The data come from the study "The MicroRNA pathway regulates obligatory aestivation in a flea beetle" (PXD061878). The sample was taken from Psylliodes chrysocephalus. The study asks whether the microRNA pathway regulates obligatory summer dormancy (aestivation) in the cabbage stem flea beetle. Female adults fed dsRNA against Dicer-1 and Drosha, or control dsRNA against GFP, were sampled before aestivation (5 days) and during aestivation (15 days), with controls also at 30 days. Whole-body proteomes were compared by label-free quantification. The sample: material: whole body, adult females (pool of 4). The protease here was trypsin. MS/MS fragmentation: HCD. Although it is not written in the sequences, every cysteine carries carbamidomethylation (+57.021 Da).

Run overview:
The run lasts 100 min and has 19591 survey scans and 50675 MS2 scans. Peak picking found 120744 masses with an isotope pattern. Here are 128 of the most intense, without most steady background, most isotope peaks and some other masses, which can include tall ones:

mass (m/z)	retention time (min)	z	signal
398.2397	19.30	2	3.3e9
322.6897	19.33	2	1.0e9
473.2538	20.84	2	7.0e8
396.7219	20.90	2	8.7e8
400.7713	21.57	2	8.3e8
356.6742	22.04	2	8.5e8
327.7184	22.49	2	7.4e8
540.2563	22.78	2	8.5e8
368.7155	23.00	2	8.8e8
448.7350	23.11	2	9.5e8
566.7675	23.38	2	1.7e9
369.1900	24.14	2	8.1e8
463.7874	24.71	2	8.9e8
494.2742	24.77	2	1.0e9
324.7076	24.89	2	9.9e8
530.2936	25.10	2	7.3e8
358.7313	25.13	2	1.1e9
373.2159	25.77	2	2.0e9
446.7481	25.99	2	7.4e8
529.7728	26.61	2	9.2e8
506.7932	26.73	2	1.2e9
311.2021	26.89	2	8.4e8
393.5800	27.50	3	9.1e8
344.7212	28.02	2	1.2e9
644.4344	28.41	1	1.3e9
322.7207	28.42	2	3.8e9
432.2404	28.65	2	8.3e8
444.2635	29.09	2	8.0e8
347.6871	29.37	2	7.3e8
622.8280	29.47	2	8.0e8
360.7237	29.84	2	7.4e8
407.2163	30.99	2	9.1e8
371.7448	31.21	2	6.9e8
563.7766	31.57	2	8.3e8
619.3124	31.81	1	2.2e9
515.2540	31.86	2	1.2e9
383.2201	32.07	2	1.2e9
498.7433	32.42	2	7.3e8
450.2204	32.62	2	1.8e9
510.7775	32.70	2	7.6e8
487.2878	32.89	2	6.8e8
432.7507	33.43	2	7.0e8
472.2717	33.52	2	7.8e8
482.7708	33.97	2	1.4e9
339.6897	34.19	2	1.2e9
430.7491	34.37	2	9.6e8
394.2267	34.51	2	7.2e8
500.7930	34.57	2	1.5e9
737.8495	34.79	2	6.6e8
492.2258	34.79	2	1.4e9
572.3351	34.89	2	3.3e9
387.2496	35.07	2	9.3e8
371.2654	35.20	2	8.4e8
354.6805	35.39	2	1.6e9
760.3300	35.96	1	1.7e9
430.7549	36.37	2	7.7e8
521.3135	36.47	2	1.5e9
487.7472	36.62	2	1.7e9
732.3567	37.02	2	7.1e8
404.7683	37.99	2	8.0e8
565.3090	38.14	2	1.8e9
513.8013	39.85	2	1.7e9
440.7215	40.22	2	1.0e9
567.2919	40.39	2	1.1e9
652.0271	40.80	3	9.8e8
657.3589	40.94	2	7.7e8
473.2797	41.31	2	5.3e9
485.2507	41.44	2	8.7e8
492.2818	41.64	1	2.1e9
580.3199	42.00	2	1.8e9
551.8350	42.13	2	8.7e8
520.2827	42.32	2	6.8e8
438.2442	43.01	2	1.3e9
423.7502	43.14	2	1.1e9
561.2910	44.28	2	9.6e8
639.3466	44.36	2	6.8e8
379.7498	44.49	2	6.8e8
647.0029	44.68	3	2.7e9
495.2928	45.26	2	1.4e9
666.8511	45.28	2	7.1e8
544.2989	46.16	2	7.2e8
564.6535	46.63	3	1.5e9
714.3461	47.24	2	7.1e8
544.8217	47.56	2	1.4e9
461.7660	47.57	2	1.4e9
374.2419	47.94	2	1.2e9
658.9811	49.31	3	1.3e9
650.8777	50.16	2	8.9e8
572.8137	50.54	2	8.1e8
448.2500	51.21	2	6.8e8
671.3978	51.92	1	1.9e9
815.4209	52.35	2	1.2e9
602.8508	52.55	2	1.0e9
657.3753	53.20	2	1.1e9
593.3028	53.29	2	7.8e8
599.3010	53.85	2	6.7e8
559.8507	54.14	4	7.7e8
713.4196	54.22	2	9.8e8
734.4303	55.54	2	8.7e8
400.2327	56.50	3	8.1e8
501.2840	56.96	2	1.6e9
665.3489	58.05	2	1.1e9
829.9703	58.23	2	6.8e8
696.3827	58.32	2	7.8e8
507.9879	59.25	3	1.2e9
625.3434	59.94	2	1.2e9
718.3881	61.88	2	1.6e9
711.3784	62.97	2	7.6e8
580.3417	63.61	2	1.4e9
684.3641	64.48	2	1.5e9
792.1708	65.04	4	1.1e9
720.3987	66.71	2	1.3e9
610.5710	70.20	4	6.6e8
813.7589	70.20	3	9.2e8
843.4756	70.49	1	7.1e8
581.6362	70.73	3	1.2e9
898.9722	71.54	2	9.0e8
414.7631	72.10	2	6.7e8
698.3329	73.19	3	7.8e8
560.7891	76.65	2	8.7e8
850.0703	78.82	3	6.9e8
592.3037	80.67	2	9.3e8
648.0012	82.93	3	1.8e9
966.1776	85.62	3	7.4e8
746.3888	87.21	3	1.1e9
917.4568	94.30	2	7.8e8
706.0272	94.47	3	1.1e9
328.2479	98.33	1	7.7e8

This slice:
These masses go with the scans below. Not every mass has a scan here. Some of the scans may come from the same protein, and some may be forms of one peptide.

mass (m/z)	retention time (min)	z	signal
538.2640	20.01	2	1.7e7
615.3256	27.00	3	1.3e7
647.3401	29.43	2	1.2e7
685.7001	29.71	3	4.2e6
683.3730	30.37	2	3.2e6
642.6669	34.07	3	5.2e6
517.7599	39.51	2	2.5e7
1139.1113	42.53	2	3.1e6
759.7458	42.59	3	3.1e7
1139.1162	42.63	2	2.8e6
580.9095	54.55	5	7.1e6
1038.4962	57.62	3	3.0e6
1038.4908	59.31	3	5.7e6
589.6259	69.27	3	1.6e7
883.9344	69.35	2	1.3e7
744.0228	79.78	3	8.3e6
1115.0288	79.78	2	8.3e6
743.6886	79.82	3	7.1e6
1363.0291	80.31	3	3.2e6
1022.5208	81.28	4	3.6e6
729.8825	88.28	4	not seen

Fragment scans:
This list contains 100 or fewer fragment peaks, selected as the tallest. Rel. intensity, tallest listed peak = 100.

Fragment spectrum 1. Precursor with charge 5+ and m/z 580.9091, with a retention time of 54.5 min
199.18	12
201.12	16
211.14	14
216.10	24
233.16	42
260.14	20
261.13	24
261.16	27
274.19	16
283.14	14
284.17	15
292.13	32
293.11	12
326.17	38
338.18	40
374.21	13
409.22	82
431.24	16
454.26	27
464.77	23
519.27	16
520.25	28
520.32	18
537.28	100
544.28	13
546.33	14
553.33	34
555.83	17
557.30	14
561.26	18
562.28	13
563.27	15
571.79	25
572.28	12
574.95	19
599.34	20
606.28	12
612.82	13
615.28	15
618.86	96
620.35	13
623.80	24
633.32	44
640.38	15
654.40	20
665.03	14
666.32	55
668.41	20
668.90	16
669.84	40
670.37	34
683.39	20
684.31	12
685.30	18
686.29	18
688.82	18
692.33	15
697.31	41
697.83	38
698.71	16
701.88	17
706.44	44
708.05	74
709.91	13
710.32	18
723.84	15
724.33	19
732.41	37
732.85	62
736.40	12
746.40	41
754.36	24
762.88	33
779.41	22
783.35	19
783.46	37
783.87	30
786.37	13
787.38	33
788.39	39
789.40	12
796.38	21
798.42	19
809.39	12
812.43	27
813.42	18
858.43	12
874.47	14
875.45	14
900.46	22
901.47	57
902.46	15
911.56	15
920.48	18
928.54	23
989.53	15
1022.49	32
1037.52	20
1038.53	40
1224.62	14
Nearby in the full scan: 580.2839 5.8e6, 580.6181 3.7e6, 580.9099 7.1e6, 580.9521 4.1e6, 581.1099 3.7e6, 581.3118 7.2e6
Peak annotations: 338.18 -> y2; 409.22 -> y3; 537.28 -> y4; 666.32 -> y5; 779.41 -> y6; 1022.49 -> y8; 623.80 -> y10(2+); 732.85 -> y12(2+); 557.30 -> b5; 670.37 -> b6; 783.46 -> b7; 911.56 -> b8; 618.86 -> b11(2+); 665.03 -> b18(3+); 708.05 -> b19(3+); 519.27 -> y4-H2O; 520.25 -> y4-NH3; 615.28 -> y10-NH3(2+); 688.82 -> y11-NH3(2+); 723.84 -> y12-H2O(2+); 724.33 -> y12-NH3(2+); 709.91 -> b13-H2O(2+); 326.17 -> int. PLD; 454.26 -> int. KPLD
Potential peptides: {"ALKEDLIKPLDVTAFSHNELEQAYR": "99%"}
Source protein: Uncharacterized protein (PSYICH_LOCUS4384, A0A9P0CR35)
Looks chimeric with: NTWNSVYQLAMFHK/3 at m/z 580.28, with 216.10 -> b2; 284.17 -> y2; 431.24 -> y3; 562.28 -> y4; 633.32 -> y5; 746.40 -> y6; 874.47 -> y7; 1037.52 -> y8

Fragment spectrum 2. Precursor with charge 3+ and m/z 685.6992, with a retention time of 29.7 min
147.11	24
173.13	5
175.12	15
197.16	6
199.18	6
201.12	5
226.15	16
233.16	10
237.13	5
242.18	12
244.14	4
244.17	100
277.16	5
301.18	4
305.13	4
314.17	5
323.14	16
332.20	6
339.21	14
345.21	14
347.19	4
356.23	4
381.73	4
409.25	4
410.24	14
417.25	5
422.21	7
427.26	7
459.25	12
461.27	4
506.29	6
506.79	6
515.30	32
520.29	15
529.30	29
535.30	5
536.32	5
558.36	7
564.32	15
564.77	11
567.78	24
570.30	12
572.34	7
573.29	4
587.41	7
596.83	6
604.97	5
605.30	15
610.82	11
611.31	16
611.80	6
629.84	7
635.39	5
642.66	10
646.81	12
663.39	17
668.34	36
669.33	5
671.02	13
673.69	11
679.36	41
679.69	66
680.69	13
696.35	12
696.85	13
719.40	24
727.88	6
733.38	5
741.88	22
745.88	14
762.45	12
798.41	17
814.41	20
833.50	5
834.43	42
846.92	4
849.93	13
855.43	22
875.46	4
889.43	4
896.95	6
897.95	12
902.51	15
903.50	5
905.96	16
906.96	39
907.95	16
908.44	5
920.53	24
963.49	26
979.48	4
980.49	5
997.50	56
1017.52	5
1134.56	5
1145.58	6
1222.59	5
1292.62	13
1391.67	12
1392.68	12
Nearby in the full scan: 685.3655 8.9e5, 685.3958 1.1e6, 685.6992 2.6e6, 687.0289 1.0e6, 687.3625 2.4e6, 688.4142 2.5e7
Peak annotations: 147.11 -> y1; 244.17 -> y2; 345.21 -> y3; 459.25 -> y4; 572.34 -> y5; 719.40 -> y6; 834.43 -> y7; 997.50 -> y8; 1134.56 -> y9; 567.78 -> y9(2+); 1292.62 -> y11; 646.81 -> y11(2+); 1391.67 -> y12; 696.35 -> y12(2+); 745.88 -> y13(2+); 814.41 -> y14(2+); 849.93 -> y15(2+); 906.96 -> y16(2+); 604.97 -> y16(3+); 963.49 -> y17(2+); 642.66 -> y17(3+); 242.18 -> b2; 356.23 -> b3; 427.26 -> b4; 564.32 -> b5; 663.39 -> b6; 332.20 -> b6(2+); 762.45 -> b7; 381.73 -> b7(2+); 833.50 -> b8; 417.25 -> b8(2+); 920.53 -> b9; 529.30 -> b10(2+); 610.82 -> b11(2+); 668.34 -> b12(2+); 741.88 -> b13(2+); 798.41 -> b14(2+); 855.43 -> b15(2+); 905.96 -> b16(2+); 226.15 -> y2-H2O; 979.48 -> y8-H2O; 980.49 -> y8-NH3; 897.95 -> y16-H2O(2+); 339.21 -> b3-NH3; 409.25 -> b4-H2O; 410.24 -> b4-NH3; 902.51 -> b9-H2O; 903.50 -> b9-NH3; 520.29 -> b10-H2O(2+); 846.92 -> b15-NH3(2+); 896.95 -> b16-H2O(2+); 679.36 -> prec-H2O(3+); 679.69 -> prec-NH3(3+); 237.13 -> int. HV; 323.14 -> int. NAH; 422.21 -> int. NAHV; 696.85 -> y12(2+) iso1; 1392.68 -> y12 iso1
Potential peptides: {"KLNAHVVASHYDFLNTPK selected as M+1": "99%"}
Source protein: Uncharacterized protein (PSYICH_LOCUS4384, A0A9P0CR35)

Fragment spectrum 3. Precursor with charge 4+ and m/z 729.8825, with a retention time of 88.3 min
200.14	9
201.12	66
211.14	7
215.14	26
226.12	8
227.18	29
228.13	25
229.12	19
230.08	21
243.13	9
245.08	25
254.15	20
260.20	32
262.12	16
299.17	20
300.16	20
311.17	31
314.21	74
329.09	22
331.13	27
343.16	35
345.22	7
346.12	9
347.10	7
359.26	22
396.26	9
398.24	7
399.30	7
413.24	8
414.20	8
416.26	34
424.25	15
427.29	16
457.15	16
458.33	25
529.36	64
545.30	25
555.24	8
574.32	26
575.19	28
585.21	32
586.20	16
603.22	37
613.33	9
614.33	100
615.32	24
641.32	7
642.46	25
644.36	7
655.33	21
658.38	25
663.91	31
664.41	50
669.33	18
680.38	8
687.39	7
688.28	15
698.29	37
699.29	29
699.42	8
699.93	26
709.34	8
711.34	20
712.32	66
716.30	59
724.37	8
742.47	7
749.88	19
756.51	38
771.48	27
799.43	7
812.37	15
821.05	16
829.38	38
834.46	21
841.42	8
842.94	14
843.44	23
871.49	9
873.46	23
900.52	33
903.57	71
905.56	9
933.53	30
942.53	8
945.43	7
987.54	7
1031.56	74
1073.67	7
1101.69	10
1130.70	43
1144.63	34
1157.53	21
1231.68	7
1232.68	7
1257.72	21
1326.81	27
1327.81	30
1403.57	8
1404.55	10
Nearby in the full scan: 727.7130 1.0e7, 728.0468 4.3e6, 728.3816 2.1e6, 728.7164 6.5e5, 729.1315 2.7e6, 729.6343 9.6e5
Peak annotations: 260.20 -> y2; 359.26 -> y3; 458.33 -> y4; 642.46 -> y6; 756.51 -> y7; 903.57 -> y8; 1073.67 -> y10; 1130.70 -> y11; 1326.81 -> y13; 663.91 -> y13(2+); 699.42 -> y14(2+); 347.10 -> b3; 603.22 -> b5; 716.30 -> b6; 829.38 -> b7; 1403.57 -> b12; 329.09 -> b3-H2O; 457.15 -> b4-H2O; 585.21 -> b5-H2O; 698.29 -> b6-H2O; 699.29 -> b6-NH3; 812.37 -> b7-NH3; 228.13 -> int. GGI; 254.15 -> int. PVG; 299.17 -> int. NLA; 300.16 -> int. DIA; 311.17 -> int. PVGG; 331.13 -> int. TND; 343.16 -> int. NDI; 346.12 -> int. DET; 398.24 -> int. NLAV; 414.20 -> int. NDIA; 424.25 -> int. PVGGI; 664.41 -> y13(2+) iso1; 699.93 -> y14(2+) iso1; 1327.81 -> y13 iso1
Potential peptides: {"EGCQQLIDETNDIAPVGGIFNLAVVLK selected as M+3": "95%"}
Source protein: Uncharacterized protein (PSYICH_LOCUS4384, A0A9P0CR35)

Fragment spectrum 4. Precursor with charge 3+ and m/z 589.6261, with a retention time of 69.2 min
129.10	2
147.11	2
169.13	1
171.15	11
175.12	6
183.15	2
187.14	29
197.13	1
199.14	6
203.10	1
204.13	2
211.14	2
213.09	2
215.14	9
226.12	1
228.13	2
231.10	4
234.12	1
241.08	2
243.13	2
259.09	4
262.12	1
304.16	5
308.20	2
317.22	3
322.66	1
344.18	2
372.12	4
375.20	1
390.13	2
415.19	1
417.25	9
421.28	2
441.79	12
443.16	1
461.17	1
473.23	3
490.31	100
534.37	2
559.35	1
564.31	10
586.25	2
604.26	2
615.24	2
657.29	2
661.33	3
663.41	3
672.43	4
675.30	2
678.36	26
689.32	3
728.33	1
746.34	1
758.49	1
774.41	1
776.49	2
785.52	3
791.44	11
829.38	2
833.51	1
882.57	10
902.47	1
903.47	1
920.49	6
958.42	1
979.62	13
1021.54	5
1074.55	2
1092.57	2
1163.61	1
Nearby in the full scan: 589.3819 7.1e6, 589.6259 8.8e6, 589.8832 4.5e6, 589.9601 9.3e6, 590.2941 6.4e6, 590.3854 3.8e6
Peak annotations: 175.12 -> y1; 304.16 -> y2; 417.25 -> y3; 564.31 -> y4; 678.36 -> y5; 791.44 -> y6; 920.49 -> y7; 1021.54 -> y8; 1092.57 -> y9; 1163.61 -> y10; 215.14 -> b2; 344.18 -> b3; 473.23 -> b4; 604.26 -> b5; 675.30 -> b6; 746.34 -> b7; 661.33 -> y5-NH3; 774.41 -> y6-NH3; 902.47 -> y7-H2O; 1074.55 -> y9-H2O; 197.13 -> b2-H2O; 586.25 -> b5-H2O; 657.29 -> b6-H2O; 728.33 -> b7-H2O; 829.38 -> b8-H2O; 958.42 -> b9-H2O; 187.14 -> a2; 372.12 -> int. EEM-H2O; 375.20 -> int. INF; 390.13 -> int. EEM; 461.17 -> int. EEMA
Potential peptides: {"TIEEMAATEINFIER": "99%"}
Source protein: Uncharacterized protein (PSYICH_LOCUS4384, A0A9P0CR35)

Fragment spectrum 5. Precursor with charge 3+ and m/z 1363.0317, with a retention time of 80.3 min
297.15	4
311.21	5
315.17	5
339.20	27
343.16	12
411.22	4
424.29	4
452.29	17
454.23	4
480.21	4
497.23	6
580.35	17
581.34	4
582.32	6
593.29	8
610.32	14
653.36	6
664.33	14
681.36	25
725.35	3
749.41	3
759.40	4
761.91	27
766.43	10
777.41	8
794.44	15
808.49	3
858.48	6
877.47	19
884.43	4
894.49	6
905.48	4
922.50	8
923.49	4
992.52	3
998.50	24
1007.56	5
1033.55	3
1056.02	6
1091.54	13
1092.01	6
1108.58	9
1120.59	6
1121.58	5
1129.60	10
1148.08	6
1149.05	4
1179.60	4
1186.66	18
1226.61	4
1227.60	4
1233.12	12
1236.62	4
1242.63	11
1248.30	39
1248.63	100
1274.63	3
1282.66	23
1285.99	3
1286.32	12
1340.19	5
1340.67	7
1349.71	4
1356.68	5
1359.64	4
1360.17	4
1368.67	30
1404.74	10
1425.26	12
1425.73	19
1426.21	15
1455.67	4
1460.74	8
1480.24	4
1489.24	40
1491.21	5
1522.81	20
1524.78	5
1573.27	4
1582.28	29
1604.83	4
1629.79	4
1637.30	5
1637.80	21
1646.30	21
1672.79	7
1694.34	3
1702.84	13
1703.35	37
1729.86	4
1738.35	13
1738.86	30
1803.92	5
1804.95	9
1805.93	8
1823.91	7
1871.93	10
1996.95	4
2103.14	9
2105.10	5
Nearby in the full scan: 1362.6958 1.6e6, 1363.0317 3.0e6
Peak annotations: 759.40 -> y7; 858.48 -> y8; 1522.81 -> y13; 761.91 -> y13(2+); 998.50 -> y17(2+); 1056.02 -> y18(2+); 1091.54 -> y19(2+); 1148.08 -> y20(2+); 1233.12 -> y22(2+); 1282.66 -> y23(2+); 1340.19 -> y24(2+); 1368.67 -> y25(2+); 1460.74 -> y27(2+); 1489.24 -> y28(2+); 1582.28 -> y29(2+); 1646.30 -> y30(2+); 1702.84 -> y31(2+); 1738.35 -> y32(2+); 1871.93 -> y35(2+); 343.16 -> b3; 497.23 -> b5; 610.32 -> b6; 681.36 -> b7; 794.44 -> b8; 922.50 -> b9; 1108.58 -> b10; 1236.62 -> b12; 1349.71 -> b13; 1360.17 -> y25-NH3(2+); 1480.24 -> y28-H2O(2+); 1573.27 -> y29-H2O(2+); 1637.30 -> y30-H2O(2+); 1637.80 -> y30-NH3(2+); 1694.34 -> y31-NH3(2+); 1729.86 -> y32-NH3(2+); 480.21 -> b5-NH3; 593.29 -> b6-NH3; 664.33 -> b7-NH3; 777.41 -> b8-NH3; 905.48 -> b9-NH3; 315.17 -> a3; 582.32 -> a6; 653.36 -> a7; 1356.68 -> prec-NH3(3+); 339.20 -> int. PGLA; 452.29 -> int. PGLAI; 580.35 -> int. PGLAIQ; 1703.35 -> y31(2+) iso1; 1738.86 -> y32(2+) iso1
Potential peptides: {"DNLPGLAIQWGAIGDVGLLADTQEDHRELEVGGTLQQR selected as M+2": "99%"}
Source protein: Uncharacterized protein (PSYICH_LOCUS4384, A0A9P0CR35)

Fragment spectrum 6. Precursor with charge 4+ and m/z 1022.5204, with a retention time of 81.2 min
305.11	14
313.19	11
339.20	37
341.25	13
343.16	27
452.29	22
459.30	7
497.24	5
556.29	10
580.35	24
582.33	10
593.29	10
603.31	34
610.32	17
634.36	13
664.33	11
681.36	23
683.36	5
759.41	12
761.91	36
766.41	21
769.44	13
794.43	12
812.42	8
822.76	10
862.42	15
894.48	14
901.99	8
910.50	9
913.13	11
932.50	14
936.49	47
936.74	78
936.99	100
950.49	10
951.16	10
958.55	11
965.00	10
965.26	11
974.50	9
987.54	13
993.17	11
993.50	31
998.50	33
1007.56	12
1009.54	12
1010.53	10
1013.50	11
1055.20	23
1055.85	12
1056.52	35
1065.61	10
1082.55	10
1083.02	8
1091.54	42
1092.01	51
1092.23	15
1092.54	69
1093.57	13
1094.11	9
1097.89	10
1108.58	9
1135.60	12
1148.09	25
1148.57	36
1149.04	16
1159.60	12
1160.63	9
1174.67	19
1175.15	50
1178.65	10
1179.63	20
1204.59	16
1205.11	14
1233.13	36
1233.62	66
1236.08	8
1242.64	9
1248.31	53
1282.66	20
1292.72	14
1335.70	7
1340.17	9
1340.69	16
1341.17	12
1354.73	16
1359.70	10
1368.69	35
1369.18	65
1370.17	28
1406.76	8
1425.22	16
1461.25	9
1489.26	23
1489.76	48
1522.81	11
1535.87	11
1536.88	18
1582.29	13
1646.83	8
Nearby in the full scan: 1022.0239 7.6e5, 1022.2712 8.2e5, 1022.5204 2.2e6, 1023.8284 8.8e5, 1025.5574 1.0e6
Peak annotations: 759.41 -> y7; 1522.81 -> y13; 761.91 -> y13(2+); 998.50 -> y17(2+); 1091.54 -> y19(2+); 1148.09 -> y20(2+); 1233.13 -> y22(2+); 1282.66 -> y23(2+); 1340.17 -> y24(2+); 1368.69 -> y25(2+); 1425.22 -> y26(2+); 950.49 -> y26(3+); 1489.26 -> y28(2+); 993.17 -> y28(3+); 1582.29 -> y29(2+); 1055.20 -> y29(3+); 1097.89 -> y30(3+); 1135.60 -> y31(3+); 1248.31 -> y35(3+); 936.49 -> y35(4+); 343.16 -> b3; 497.24 -> b5; 610.32 -> b6; 681.36 -> b7; 1108.58 -> b10; 1406.76 -> b14; 1083.02 -> y19-NH3(2+); 1359.70 -> y25-H2O(2+); 593.29 -> b6-NH3; 664.33 -> b7-NH3; 1148.57 -> b11-NH3; 582.33 -> a6; 313.19 -> int. AIQ; 339.20 -> int. PGLA; 452.29 -> int. PGLAI; 580.35 -> int. PGLAIQ; 936.74 -> y35(4+) iso1; 936.99 -> y35(4+) iso2; 993.50 -> y28(3+) iso1; 1233.62 -> y22(2+) iso1; 1489.76 -> y28(2+) iso1
Potential peptides: {"DNLPGLAIQWGAIGDVGLLADTQEDHRELEVGGTLQQR selected as M+2": "55%", "DNLPGLAIQ[+0.9840]WGAIGDVGLLADTQEDHRELEVGGTLQQR selected as M+1": "30%"}
Deamidation and a 13C precursor both add about 1 Da.
Source protein: Uncharacterized protein (PSYICH_LOCUS4384, A0A9P0CR35)

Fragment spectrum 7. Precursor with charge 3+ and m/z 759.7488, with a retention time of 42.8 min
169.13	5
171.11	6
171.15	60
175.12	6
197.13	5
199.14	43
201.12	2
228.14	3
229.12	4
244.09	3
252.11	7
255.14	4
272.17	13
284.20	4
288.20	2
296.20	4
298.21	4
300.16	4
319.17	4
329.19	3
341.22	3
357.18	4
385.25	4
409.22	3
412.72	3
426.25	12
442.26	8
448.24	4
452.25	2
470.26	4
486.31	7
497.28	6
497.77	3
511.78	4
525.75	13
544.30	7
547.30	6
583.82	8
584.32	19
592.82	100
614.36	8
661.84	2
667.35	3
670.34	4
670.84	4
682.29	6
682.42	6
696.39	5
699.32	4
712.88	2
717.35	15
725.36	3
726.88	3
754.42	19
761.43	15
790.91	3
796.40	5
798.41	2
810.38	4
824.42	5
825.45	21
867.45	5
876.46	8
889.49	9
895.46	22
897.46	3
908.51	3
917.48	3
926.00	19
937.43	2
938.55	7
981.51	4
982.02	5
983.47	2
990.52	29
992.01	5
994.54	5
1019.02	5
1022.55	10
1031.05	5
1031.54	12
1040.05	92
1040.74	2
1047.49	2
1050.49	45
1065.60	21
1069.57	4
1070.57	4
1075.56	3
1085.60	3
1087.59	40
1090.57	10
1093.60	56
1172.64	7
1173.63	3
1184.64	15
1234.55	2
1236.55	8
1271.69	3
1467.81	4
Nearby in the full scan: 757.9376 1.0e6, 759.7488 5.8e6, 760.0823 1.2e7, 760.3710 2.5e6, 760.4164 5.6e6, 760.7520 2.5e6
Peak annotations: 175.12 -> y1; 272.17 -> y2; 385.25 -> y3; 486.31 -> y4; 614.36 -> y5; 761.43 -> y6; 889.49 -> y7; 990.52 -> y8; 1087.59 -> y9; 544.30 -> y9(2+); 1184.64 -> y10; 592.82 -> y10(2+); 798.41 -> y14(2+); 876.46 -> y15(2+); 926.00 -> y16(2+); 1040.05 -> y18(2+); 199.14 -> b2; 298.21 -> b3; 682.42 -> b6; 908.51 -> b8; 1022.55 -> b9; 511.78 -> b9(2+); 1093.60 -> b10; 547.30 -> b10(2+); 255.14 -> y2-NH3; 1069.57 -> y9-H2O; 1070.57 -> y9-NH3; 583.82 -> y10-H2O(2+); 584.32 -> y10-NH3(2+); 867.45 -> y15-H2O(2+); 917.48 -> y16-NH3(2+); 981.51 -> y17-H2O(2+); 1031.05 -> y18-H2O(2+); 1031.54 -> y18-NH3(2+); 1172.64 -> b11-H2O; 1173.63 -> b11-NH3; 994.54 -> b18-H2O(2+); 171.15 -> a2; 1065.60 -> a10; 201.12 -> int. VE-CO; 229.12 -> int. VE; 244.09 -> int. EN
Potential peptides: {"VVVEVRPENAPPTQFQTLPR": "99%"}
Source protein: Uncharacterized protein (PSYICH_LOCUS4384, A0A9P0CR35)

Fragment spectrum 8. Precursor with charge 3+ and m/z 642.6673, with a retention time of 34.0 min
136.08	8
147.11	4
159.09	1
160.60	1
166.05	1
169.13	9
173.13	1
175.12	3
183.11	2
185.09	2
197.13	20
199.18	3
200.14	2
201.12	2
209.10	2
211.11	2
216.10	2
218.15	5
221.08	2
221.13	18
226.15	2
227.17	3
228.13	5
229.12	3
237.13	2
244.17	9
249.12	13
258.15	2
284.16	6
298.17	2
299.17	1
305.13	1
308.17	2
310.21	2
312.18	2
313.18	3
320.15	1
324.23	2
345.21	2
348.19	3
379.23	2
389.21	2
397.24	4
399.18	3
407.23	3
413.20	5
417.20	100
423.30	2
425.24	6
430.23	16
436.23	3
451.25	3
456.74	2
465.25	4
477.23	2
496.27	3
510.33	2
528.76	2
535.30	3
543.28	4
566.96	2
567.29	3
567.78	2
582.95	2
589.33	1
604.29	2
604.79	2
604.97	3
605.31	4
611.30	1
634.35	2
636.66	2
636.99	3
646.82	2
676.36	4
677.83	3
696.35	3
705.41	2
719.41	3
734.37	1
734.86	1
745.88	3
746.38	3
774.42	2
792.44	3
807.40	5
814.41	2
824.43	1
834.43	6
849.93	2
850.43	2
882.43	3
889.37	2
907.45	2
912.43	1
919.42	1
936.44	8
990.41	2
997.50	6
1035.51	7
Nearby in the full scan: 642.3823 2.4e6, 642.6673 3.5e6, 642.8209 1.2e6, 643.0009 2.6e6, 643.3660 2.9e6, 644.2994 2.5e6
Peak annotations: 147.11 -> y1; 244.17 -> y2; 345.21 -> y3; 719.41 -> y6; 834.43 -> y7; 997.50 -> y8; 567.78 -> y9(2+); 611.30 -> y10(2+); 646.82 -> y11(2+); 696.35 -> y12(2+); 745.88 -> y13(2+); 814.41 -> y14(2+); 543.28 -> y14(3+); 849.93 -> y15(2+); 566.96 -> y15(3+); 604.97 -> y16(3+); 228.13 -> b2; 299.17 -> b3; 436.23 -> b4; 535.30 -> b5; 705.41 -> b7; 792.44 -> b8; 465.25 -> b9(2+); 604.29 -> b11(2+); 677.83 -> b12(2+); 734.37 -> b13(2+); 226.15 -> y2-H2O; 221.13 -> y4-H2O(2+); 211.11 -> b2-NH3; 774.42 -> b8-H2O; 456.74 -> b9-NH3(2+); 200.14 -> a2; 636.66 -> prec-H2O(3+); 636.99 -> prec-NH3(3+); 258.15 -> int. VAS; 308.17 -> int. AHV; 136.08 -> imm. Y; 567.29 -> y15(3+) iso1; 604.79 -> b11(2+) iso1; 605.31 -> y16(3+) iso1; 746.38 -> y13(2+) iso1; 850.43 -> y15(2+) iso1
Potential peptides: {"LNAHVVASHYDFLNTPK": "99%"}
Source protein: Uncharacterized protein (PSYICH_LOCUS4384, A0A9P0CR35)

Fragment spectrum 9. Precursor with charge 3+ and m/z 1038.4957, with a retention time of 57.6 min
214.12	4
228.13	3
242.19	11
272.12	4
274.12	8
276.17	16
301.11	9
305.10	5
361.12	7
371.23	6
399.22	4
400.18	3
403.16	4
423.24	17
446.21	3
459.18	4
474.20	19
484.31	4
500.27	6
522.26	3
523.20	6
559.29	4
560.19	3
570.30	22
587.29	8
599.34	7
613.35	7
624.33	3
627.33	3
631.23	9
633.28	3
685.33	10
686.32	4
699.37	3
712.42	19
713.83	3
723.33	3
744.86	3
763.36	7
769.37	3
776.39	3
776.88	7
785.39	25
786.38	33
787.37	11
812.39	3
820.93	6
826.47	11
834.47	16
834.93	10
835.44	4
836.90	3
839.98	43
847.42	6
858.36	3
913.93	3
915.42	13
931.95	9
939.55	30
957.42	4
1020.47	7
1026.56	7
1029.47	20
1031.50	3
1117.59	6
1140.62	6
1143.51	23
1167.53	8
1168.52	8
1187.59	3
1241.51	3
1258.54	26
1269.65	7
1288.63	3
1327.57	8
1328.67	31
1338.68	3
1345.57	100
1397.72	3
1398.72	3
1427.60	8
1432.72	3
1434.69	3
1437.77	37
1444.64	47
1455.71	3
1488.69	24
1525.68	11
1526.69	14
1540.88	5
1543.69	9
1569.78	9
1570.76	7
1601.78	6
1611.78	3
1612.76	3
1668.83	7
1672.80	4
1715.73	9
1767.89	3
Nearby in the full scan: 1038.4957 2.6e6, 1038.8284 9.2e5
Peak annotations: 276.17 -> y2; 423.24 -> y3; 570.30 -> y4; 685.33 -> y5; 786.38 -> y6; 915.42 -> y7; 1029.47 -> y8; 242.19 -> b2; 371.23 -> b3; 484.31 -> b4; 613.35 -> b5; 712.42 -> b6; 826.47 -> b7; 939.55 -> b8; 1140.62 -> b10; 1269.65 -> b11; 1397.72 -> b12; 699.37 -> b12(2+); 1569.78 -> b14; 785.39 -> b14(2+); 1668.83 -> b15; 834.93 -> b15(2+); 1767.89 -> b16; 1241.51 -> y10-H2O; 1427.60 -> y12-H2O; 1526.69 -> y13-H2O; 776.39 -> b14-H2O(2+); 776.88 -> b14-NH3(2+); 272.12 -> int. GDV; 301.11 -> int. QGD; 1398.72 -> b12 iso1
Potential peptides: {"IKELEVNISNEQGDVVSDDNETDFFTR": "90%"}
Source protein: Uncharacterized protein (PSYICH_LOCUS4384, A0A9P0CR35)

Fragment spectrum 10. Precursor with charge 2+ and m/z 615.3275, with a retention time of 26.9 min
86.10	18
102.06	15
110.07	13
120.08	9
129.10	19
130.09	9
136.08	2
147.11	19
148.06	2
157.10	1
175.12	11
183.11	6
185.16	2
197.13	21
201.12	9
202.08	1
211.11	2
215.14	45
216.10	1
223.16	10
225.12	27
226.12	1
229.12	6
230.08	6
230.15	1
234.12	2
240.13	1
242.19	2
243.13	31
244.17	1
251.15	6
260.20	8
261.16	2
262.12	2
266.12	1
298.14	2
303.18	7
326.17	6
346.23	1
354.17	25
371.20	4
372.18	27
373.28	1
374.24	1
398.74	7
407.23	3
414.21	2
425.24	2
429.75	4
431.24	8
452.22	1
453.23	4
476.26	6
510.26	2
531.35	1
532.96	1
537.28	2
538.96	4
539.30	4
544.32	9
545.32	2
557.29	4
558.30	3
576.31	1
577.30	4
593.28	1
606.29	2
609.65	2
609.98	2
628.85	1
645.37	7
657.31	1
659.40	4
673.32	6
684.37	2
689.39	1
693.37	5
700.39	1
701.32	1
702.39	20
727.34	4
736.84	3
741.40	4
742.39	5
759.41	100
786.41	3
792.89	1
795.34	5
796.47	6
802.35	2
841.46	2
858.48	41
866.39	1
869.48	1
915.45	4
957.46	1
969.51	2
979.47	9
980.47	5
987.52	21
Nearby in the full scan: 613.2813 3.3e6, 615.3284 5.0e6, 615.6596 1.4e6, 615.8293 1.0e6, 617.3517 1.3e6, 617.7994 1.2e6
Peak annotations: 175.12 -> y1; 303.18 -> y2; 431.24 -> y3; 544.32 -> y4; 645.37 -> y5; 702.39 -> y6; 759.41 -> y7; 858.48 -> y8; 429.75 -> y8(2+); 987.52 -> y9; 243.13 -> b2; 372.18 -> b3; 414.21 -> y3-NH3; 684.37 -> y6-H2O; 741.40 -> y7-H2O; 742.39 -> y7-NH3; 371.20 -> y7-H2O(2+); 969.51 -> y9-H2O; 225.12 -> b2-H2O; 354.17 -> b3-H2O; 453.23 -> b4-H2O; 510.26 -> b5-H2O; 102.06 -> a1; 215.14 -> a2; 129.10 -> int. VG-CO; 157.10 -> int. VG; 201.12 -> int. EV-CO; 211.11 -> int. EV-H2O; 216.10 -> int. GGT; 229.12 -> int. EV; 86.10 -> imm. L/I
Potential peptides: {"ELEVGGTLQQR": "99%"}
Source protein: Uncharacterized protein (PSYICH_LOCUS4384, A0A9P0CR35)
Looks chimeric with: NDTKEDVFVHQSAIIK/3 at m/z 615.32, with 147.11 -> y1; 230.08 -> b2; 260.20 -> y2; 373.28 -> y3; 531.35 -> y5; 659.40 -> y6; 796.47 -> y7; 802.35 -> b7

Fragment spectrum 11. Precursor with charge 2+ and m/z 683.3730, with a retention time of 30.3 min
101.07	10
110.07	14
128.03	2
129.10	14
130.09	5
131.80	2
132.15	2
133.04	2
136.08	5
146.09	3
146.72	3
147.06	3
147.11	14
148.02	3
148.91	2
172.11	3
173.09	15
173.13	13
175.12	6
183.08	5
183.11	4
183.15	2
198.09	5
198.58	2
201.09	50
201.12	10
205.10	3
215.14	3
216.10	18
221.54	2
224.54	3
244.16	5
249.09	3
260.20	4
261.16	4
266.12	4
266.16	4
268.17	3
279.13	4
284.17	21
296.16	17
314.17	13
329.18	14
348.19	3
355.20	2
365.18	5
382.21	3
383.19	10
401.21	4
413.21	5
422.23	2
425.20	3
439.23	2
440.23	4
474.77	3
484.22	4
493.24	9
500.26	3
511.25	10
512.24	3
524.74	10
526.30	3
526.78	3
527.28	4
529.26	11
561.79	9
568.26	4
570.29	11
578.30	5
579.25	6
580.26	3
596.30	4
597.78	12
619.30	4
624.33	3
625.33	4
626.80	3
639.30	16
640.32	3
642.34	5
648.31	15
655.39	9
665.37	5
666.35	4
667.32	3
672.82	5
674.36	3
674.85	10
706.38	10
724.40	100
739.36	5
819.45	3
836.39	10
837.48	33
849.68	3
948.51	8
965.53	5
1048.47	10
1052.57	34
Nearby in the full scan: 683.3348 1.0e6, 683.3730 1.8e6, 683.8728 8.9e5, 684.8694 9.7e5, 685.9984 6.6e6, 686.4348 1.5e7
Peak annotations: 147.11 -> y1; 284.17 -> y2; 413.21 -> y3; 526.30 -> y4; 724.40 -> y6; 837.48 -> y7; 965.53 -> y8; 1052.57 -> y9; 526.78 -> y9(2+); 201.09 -> b2; 314.17 -> b3; 401.21 -> b4; 529.26 -> b5; 642.34 -> b6; 129.10 -> y1-H2O; 130.09 -> y1-NH3; 706.38 -> y6-H2O; 948.51 -> y8-NH3; 474.77 -> y8-NH3(2+); 183.08 -> b2-H2O; 296.16 -> b3-H2O; 383.19 -> b4-H2O; 511.25 -> b5-H2O; 624.33 -> b6-H2O; 173.09 -> a2; 674.36 -> prec-H2O(2+); 674.85 -> prec-NH3(2+); 173.13 -> int. LS-CO; 183.11 -> int. LS-H2O; 198.09 -> int. SQ-H2O; 201.12 -> int. LS; 215.14 -> int. TL; 216.10 -> int. SQ; 329.18 -> int. LSQ; 578.30 -> int. PTLEH; 101.07 -> imm. Q; 110.07 -> imm. H; 527.28 -> y9(2+) iso1
Potential peptides: {"EALSQLPTLEHK": "99%"}
Source protein: Uncharacterized protein (PSYICH_LOCUS4384, A0A9P0CR35)

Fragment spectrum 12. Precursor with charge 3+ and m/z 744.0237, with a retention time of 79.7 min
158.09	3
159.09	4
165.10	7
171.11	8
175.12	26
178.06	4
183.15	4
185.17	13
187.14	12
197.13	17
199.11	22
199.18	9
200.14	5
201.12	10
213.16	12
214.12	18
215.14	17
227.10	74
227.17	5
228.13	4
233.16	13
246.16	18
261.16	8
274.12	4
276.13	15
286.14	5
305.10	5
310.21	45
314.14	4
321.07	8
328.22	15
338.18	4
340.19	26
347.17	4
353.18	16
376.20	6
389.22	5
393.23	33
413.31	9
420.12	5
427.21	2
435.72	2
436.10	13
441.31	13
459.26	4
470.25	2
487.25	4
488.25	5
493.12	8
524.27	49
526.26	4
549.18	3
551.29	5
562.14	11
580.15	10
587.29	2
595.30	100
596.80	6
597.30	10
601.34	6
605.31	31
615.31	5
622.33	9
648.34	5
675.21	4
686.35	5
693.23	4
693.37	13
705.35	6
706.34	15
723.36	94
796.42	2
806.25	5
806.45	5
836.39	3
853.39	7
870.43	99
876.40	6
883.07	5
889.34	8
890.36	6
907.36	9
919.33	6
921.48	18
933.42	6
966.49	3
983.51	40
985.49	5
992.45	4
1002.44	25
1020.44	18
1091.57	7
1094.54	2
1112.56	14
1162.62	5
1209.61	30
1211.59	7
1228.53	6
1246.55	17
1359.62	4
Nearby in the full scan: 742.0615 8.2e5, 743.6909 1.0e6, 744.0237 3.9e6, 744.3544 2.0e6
Peak annotations: 175.12 -> y1; 246.16 -> y2; 393.23 -> y3; 524.27 -> y4; 595.30 -> y5; 723.36 -> y6; 870.43 -> y7; 435.72 -> y7(2+); 983.51 -> y8; 1112.56 -> y9; 1209.61 -> y10; 605.31 -> y10(2+); 215.14 -> b2; 328.22 -> b3; 441.31 -> b4; 601.34 -> b5; 876.40 -> b7; 933.42 -> b8; 1246.55 -> b11; 1359.62 -> b12; 158.09 -> y1-NH3; 376.20 -> y3-NH3; 706.34 -> y6-NH3; 427.21 -> y7-NH3(2+); 966.49 -> y8-NH3; 1094.54 -> y9-H2O; 596.80 -> y10-NH3(2+); 197.13 -> b2-H2O; 310.21 -> b3-H2O; 1002.44 -> b9-H2O; 1228.53 -> b11-H2O; 187.14 -> a2; 413.31 -> a4; 199.11 -> int. PE-CO; 199.18 -> int. LI-CO; 227.10 -> int. PE; 227.17 -> int. LI; 233.16 -> int. LF-CO; 261.16 -> int. LF; 274.12 -> int. IC; 276.13 -> int. FQ; 314.14 -> int. SPE; 321.07 -> int. CC; 340.19 -> int. PEL; 347.17 -> int. FQA; 389.22 -> int. LFQ; 420.12 -> int. CDGS; 436.10 -> int. CCD; 487.25 -> int. PELF; 488.25 -> int. TLIC; 493.12 -> int. CCDG; 549.18 -> int. ICCD; 686.35 -> int. PELFQA; 597.30 -> y10-NH3(2+) iso1
Potential peptides: {"ITLICCDGSPELFQAMFAR selected as M+1": "99%"}
Source protein: Uncharacterized protein (PSYICH_LOCUS4384, A0A9P0CR35)

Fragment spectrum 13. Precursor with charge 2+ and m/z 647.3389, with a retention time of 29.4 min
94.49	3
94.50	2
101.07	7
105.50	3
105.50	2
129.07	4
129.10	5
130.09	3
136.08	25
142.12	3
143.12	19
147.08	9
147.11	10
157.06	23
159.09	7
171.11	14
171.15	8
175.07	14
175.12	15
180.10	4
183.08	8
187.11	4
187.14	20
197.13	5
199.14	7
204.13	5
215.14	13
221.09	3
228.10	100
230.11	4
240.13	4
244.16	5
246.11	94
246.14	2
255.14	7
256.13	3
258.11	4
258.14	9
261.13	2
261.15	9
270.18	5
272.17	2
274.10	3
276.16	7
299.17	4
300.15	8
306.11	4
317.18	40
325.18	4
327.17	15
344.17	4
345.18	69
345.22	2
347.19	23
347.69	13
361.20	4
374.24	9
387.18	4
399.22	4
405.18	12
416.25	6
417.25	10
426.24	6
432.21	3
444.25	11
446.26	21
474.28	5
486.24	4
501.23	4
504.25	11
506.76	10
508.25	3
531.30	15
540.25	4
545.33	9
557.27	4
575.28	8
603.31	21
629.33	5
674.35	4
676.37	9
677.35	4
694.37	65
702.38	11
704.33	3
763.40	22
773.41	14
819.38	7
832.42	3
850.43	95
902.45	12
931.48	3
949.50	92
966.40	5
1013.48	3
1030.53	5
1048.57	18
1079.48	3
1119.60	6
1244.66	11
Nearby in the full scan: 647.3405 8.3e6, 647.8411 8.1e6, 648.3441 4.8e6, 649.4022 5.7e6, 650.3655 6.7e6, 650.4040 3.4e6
Peak annotations: 147.11 -> y1; 276.16 -> y2; 347.19 -> y3; 446.26 -> y4; 545.33 -> y5; 676.37 -> y6; 763.40 -> y7; 850.43 -> y8; 949.50 -> y9; 1048.57 -> y10; 1119.60 -> y11; 175.07 -> b2; 246.11 -> b3; 345.18 -> b4; 444.25 -> b5; 129.10 -> y1-H2O; 130.09 -> y1-NH3; 258.14 -> y2-H2O; 832.42 -> y8-H2O; 157.06 -> b2-H2O; 228.10 -> b3-H2O; 327.17 -> b4-H2O; 426.24 -> b5-H2O; 147.08 -> a2; 317.18 -> a4; 416.25 -> a5; 143.12 -> int. AV-CO; 171.11 -> int. AV; 171.15 -> int. VV-CO; 187.11 -> int. VS; 199.14 -> int. VV; 270.18 -> int. AVV; 300.15 -> int. VAE; 306.11 -> int. SSM; 399.22 -> int. VVAE; 405.18 -> int. VSSM
Potential peptides: {"SSAVVSSMVVAEK": "99%"}
Source protein: Uncharacterized protein (PSYICH_LOCUS4384, A0A9P0CR35)

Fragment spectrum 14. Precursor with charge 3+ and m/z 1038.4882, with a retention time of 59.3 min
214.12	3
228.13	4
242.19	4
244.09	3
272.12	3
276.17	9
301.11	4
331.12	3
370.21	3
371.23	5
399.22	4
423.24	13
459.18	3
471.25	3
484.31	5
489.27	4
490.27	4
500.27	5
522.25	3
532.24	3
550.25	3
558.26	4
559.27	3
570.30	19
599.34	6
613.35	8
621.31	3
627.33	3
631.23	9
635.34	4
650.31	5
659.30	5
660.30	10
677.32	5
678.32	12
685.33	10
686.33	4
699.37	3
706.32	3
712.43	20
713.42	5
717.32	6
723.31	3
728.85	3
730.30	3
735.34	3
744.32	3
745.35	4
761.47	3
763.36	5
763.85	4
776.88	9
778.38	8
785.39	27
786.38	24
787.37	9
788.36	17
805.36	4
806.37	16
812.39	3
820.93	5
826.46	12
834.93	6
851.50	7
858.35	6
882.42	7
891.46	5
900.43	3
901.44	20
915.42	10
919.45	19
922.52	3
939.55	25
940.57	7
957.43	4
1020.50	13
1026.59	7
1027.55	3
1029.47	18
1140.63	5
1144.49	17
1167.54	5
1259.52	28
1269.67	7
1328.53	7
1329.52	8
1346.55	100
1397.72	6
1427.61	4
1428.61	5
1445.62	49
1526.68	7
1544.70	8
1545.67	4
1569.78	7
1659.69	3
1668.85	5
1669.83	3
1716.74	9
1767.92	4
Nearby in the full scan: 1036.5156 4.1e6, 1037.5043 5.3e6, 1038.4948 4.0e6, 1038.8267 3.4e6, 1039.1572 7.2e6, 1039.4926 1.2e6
The same precursor as scan 9, but 2 min later. Recurring here: scan 9's b16, y2, y3, y4, y5, y6, y7 and y8.
Peak annotations: 276.17 -> y2; 423.24 -> y3; 570.30 -> y4; 685.33 -> y5; 786.38 -> y6; 915.42 -> y7; 1029.47 -> y8; 1144.49 -> y9; 1259.52 -> y10; 1346.55 -> y11; 1445.62 -> y12; 723.31 -> y12(2+); 1544.70 -> y13; 1716.74 -> y15; 242.19 -> b2; 371.23 -> b3; 484.31 -> b4; 613.35 -> b5; 712.43 -> b6; 826.46 -> b7; 939.55 -> b8; 1026.59 -> b9; 1140.63 -> b10; 1269.67 -> b11; 635.34 -> b11(2+); 1397.72 -> b12; 699.37 -> b12(2+); 1569.78 -> b14; 785.39 -> b14(2+); 1668.85 -> b15; 834.93 -> b15(2+); 1767.92 -> b16; 1328.53 -> y11-H2O; 1329.52 -> y11-NH3; 1427.61 -> y12-H2O; 1428.61 -> y12-NH3; 1526.68 -> y13-H2O; 763.85 -> y13-H2O(2+); 922.52 -> b8-NH3; 776.88 -> b14-NH3(2+); 214.12 -> int. VN; 228.13 -> int. NI; 244.09 -> int. NE; 272.12 -> int. GDV; 301.11 -> int. QGD; 331.12 -> int. SNE; 459.18 -> int. SNEQ; 500.27 -> int. KELE
Potential peptides: {"IKELEVNISNEQGDVVSDDNETDFFTR": "99%"}
Source protein: Uncharacterized protein (PSYICH_LOCUS4384, A0A9P0CR35)

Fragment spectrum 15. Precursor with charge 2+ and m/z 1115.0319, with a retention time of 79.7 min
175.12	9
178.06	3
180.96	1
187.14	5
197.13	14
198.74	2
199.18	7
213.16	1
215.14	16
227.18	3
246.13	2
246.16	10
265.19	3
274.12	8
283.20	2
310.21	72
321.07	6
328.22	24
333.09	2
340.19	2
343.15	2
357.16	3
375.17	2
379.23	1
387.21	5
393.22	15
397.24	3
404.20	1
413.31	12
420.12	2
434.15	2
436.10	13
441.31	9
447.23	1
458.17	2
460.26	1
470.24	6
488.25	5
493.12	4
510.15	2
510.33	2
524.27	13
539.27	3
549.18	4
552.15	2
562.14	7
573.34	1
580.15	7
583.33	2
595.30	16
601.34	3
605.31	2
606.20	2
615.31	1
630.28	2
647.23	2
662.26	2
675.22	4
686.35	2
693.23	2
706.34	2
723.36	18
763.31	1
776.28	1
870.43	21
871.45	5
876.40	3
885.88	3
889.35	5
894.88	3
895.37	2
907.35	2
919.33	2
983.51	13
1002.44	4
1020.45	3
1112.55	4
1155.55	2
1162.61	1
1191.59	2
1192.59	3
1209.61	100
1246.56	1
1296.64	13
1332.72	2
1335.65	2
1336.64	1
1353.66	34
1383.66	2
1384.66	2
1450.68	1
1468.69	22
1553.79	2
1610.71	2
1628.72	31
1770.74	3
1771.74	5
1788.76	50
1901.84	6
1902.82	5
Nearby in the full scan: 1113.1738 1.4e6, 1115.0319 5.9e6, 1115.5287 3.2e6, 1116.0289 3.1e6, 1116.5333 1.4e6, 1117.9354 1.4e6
Peak annotations: 175.12 -> y1; 246.16 -> y2; 393.22 -> y3; 524.27 -> y4; 595.30 -> y5; 723.36 -> y6; 870.43 -> y7; 983.51 -> y8; 1112.55 -> y9; 1209.61 -> y10; 605.31 -> y10(2+); 1296.64 -> y11; 1353.66 -> y12; 1468.69 -> y13; 1628.72 -> y14; 1788.76 -> y15; 894.88 -> y15(2+); 1901.84 -> y16; 215.14 -> b2; 328.22 -> b3; 441.31 -> b4; 601.34 -> b5; 876.40 -> b7; 1020.45 -> b9; 1191.59 -> y10-H2O; 1192.59 -> y10-NH3; 1335.65 -> y12-H2O; 1336.64 -> y12-NH3; 1450.68 -> y13-H2O; 1610.71 -> y14-H2O; 1770.74 -> y15-H2O; 1771.74 -> y15-NH3; 885.88 -> y15-H2O(2+); 197.13 -> b2-H2O; 310.21 -> b3-H2O; 583.33 -> b5-H2O; 1002.44 -> b9-H2O; 187.14 -> a2; 413.31 -> a4; 573.34 -> a5; 199.18 -> int. LI-CO; 227.18 -> int. LI; 246.13 -> int. IC-CO; 274.12 -> int. IC; 321.07 -> int. CC; 333.09 -> int. CDG; 340.19 -> int. PEL; 387.21 -> int. LIC; 420.12 -> int. CDGS; 434.15 -> int. ICC; 436.10 -> int. CCD; 460.26 -> int. LFQA; 488.25 -> int. TLIC; 493.12 -> int. CCDG; 615.31 -> int. PELFQ; 686.35 -> int. PELFQA
Potential peptides: {"ITLICCDGSPELFQAMFAR": "99%"}
Source protein: Uncharacterized protein (PSYICH_LOCUS4384, A0A9P0CR35)

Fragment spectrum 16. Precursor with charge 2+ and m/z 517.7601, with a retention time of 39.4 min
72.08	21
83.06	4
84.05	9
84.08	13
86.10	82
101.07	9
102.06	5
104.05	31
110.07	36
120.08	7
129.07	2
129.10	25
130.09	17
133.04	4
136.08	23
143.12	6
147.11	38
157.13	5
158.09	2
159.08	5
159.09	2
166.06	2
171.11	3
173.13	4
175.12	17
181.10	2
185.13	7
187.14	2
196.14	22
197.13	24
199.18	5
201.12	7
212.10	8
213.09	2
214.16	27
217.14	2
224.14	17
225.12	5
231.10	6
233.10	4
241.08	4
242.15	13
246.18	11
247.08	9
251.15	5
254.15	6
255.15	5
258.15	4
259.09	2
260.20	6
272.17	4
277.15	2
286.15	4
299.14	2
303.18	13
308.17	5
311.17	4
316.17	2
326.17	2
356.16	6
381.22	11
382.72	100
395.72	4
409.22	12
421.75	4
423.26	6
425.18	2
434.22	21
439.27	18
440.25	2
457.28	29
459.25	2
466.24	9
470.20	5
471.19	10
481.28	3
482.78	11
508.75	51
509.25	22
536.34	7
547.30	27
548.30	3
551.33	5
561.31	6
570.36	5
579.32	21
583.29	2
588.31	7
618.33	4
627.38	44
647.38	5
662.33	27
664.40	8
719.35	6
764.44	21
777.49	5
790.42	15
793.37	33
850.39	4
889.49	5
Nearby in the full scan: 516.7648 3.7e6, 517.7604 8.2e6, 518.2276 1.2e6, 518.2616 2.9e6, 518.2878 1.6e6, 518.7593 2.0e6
Peak annotations: 175.12 -> y1; 303.18 -> y2; 434.22 -> y3; 547.30 -> y4; 662.33 -> y5; 793.37 -> y6; 242.15 -> b2; 158.09 -> y1-NH3; 286.15 -> y2-NH3; 224.14 -> b2-H2O; 225.12 -> b2-NH3; 356.16 -> b3-NH3; 470.20 -> b4-H2O; 471.19 -> b4-NH3; 583.29 -> b5-H2O; 101.07 -> a1; 214.16 -> a2; 508.75 -> prec-H2O(2+); 509.25 -> prec-NH3(2+); 84.05 -> imm. Q-NH3; 86.10 -> imm. L/I; 104.05 -> imm. M
Potential peptides: {"QLMDLMQR": "99%"}
Source protein: Uncharacterized protein (PSYICH_LOCUS4384, A0A9P0CR35)

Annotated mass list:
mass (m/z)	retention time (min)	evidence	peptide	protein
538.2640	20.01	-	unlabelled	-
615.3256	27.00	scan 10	ELEVGGTLQQR	Uncharacterized protein (A0A9P0CR35)
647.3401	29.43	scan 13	SSAVVSSMVVAEK	Uncharacterized protein (A0A9P0CR35)
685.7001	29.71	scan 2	KLNAHVVASHYDFLNTPK selected as M+1	Uncharacterized protein (A0A9P0CR35)
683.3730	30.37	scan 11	EALSQLPTLEHK	Uncharacterized protein (A0A9P0CR35)
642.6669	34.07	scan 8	LNAHVVASHYDFLNTPK	Uncharacterized protein (A0A9P0CR35)
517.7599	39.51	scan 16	QLMDLMQR	Uncharacterized protein (A0A9P0CR35)
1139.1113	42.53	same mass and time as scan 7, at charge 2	VVVEVRPENAPPTQFQTLPR	Uncharacterized protein (A0A9P0CR35)
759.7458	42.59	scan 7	VVVEVRPENAPPTQFQTLPR	Uncharacterized protein (A0A9P0CR35)
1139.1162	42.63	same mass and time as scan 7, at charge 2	VVVEVRPENAPPTQFQTLPR	Uncharacterized protein (A0A9P0CR35)
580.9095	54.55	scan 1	ALKEDLIKPLDVTAFSHNELEQAYR	Uncharacterized protein (A0A9P0CR35)
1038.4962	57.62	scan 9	IKELEVNISNEQGDVVSDDNETDFFTR	Uncharacterized protein (A0A9P0CR35)
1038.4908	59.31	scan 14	IKELEVNISNEQGDVVSDDNETDFFTR	Uncharacterized protein (A0A9P0CR35)
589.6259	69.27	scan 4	TIEEMAATEINFIER	Uncharacterized protein (A0A9P0CR35)
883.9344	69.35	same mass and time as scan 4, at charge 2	TIEEMAATEINFIER	Uncharacterized protein (A0A9P0CR35)
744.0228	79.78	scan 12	ITLICCDGSPELFQAMFAR selected as M+1	Uncharacterized protein (A0A9P0CR35)
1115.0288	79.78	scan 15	ITLICCDGSPELFQAMFAR	Uncharacterized protein (A0A9P0CR35)
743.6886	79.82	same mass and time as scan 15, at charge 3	ITLICCDGSPELFQAMFAR	Uncharacterized protein (A0A9P0CR35)
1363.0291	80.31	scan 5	DNLPGLAIQWGAIGDVGLLADTQEDHRELEVGGTLQQR selected as M+2	Uncharacterized protein (A0A9P0CR35)
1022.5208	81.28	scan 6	DNLPGLAIQWGAIGDVGLLADTQEDHRELEVGGTLQQR selected as M+2 (uncertain)	Uncharacterized protein (A0A9P0CR35)
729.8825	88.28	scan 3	EGCQQLIDETNDIAPVGGIFNLAVVLK selected as M+3	Uncharacterized protein (A0A9P0CR35)

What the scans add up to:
- Scans 1, 2, 3, 4, 5, 6, 7, 8, 9, 10, 11, 12, 13, 14, 15 and 16: 13 peptides of Uncharacterized protein (PSYICH_LOCUS4384, A0A9P0CR35). These scans cover residues 1604-1636, 1647-1666, 1739-1765, 1840-1877, 1893-1905, 1973-1999, 2049-2081, 2115-2133 and 2163-2174 of its 2276 residues.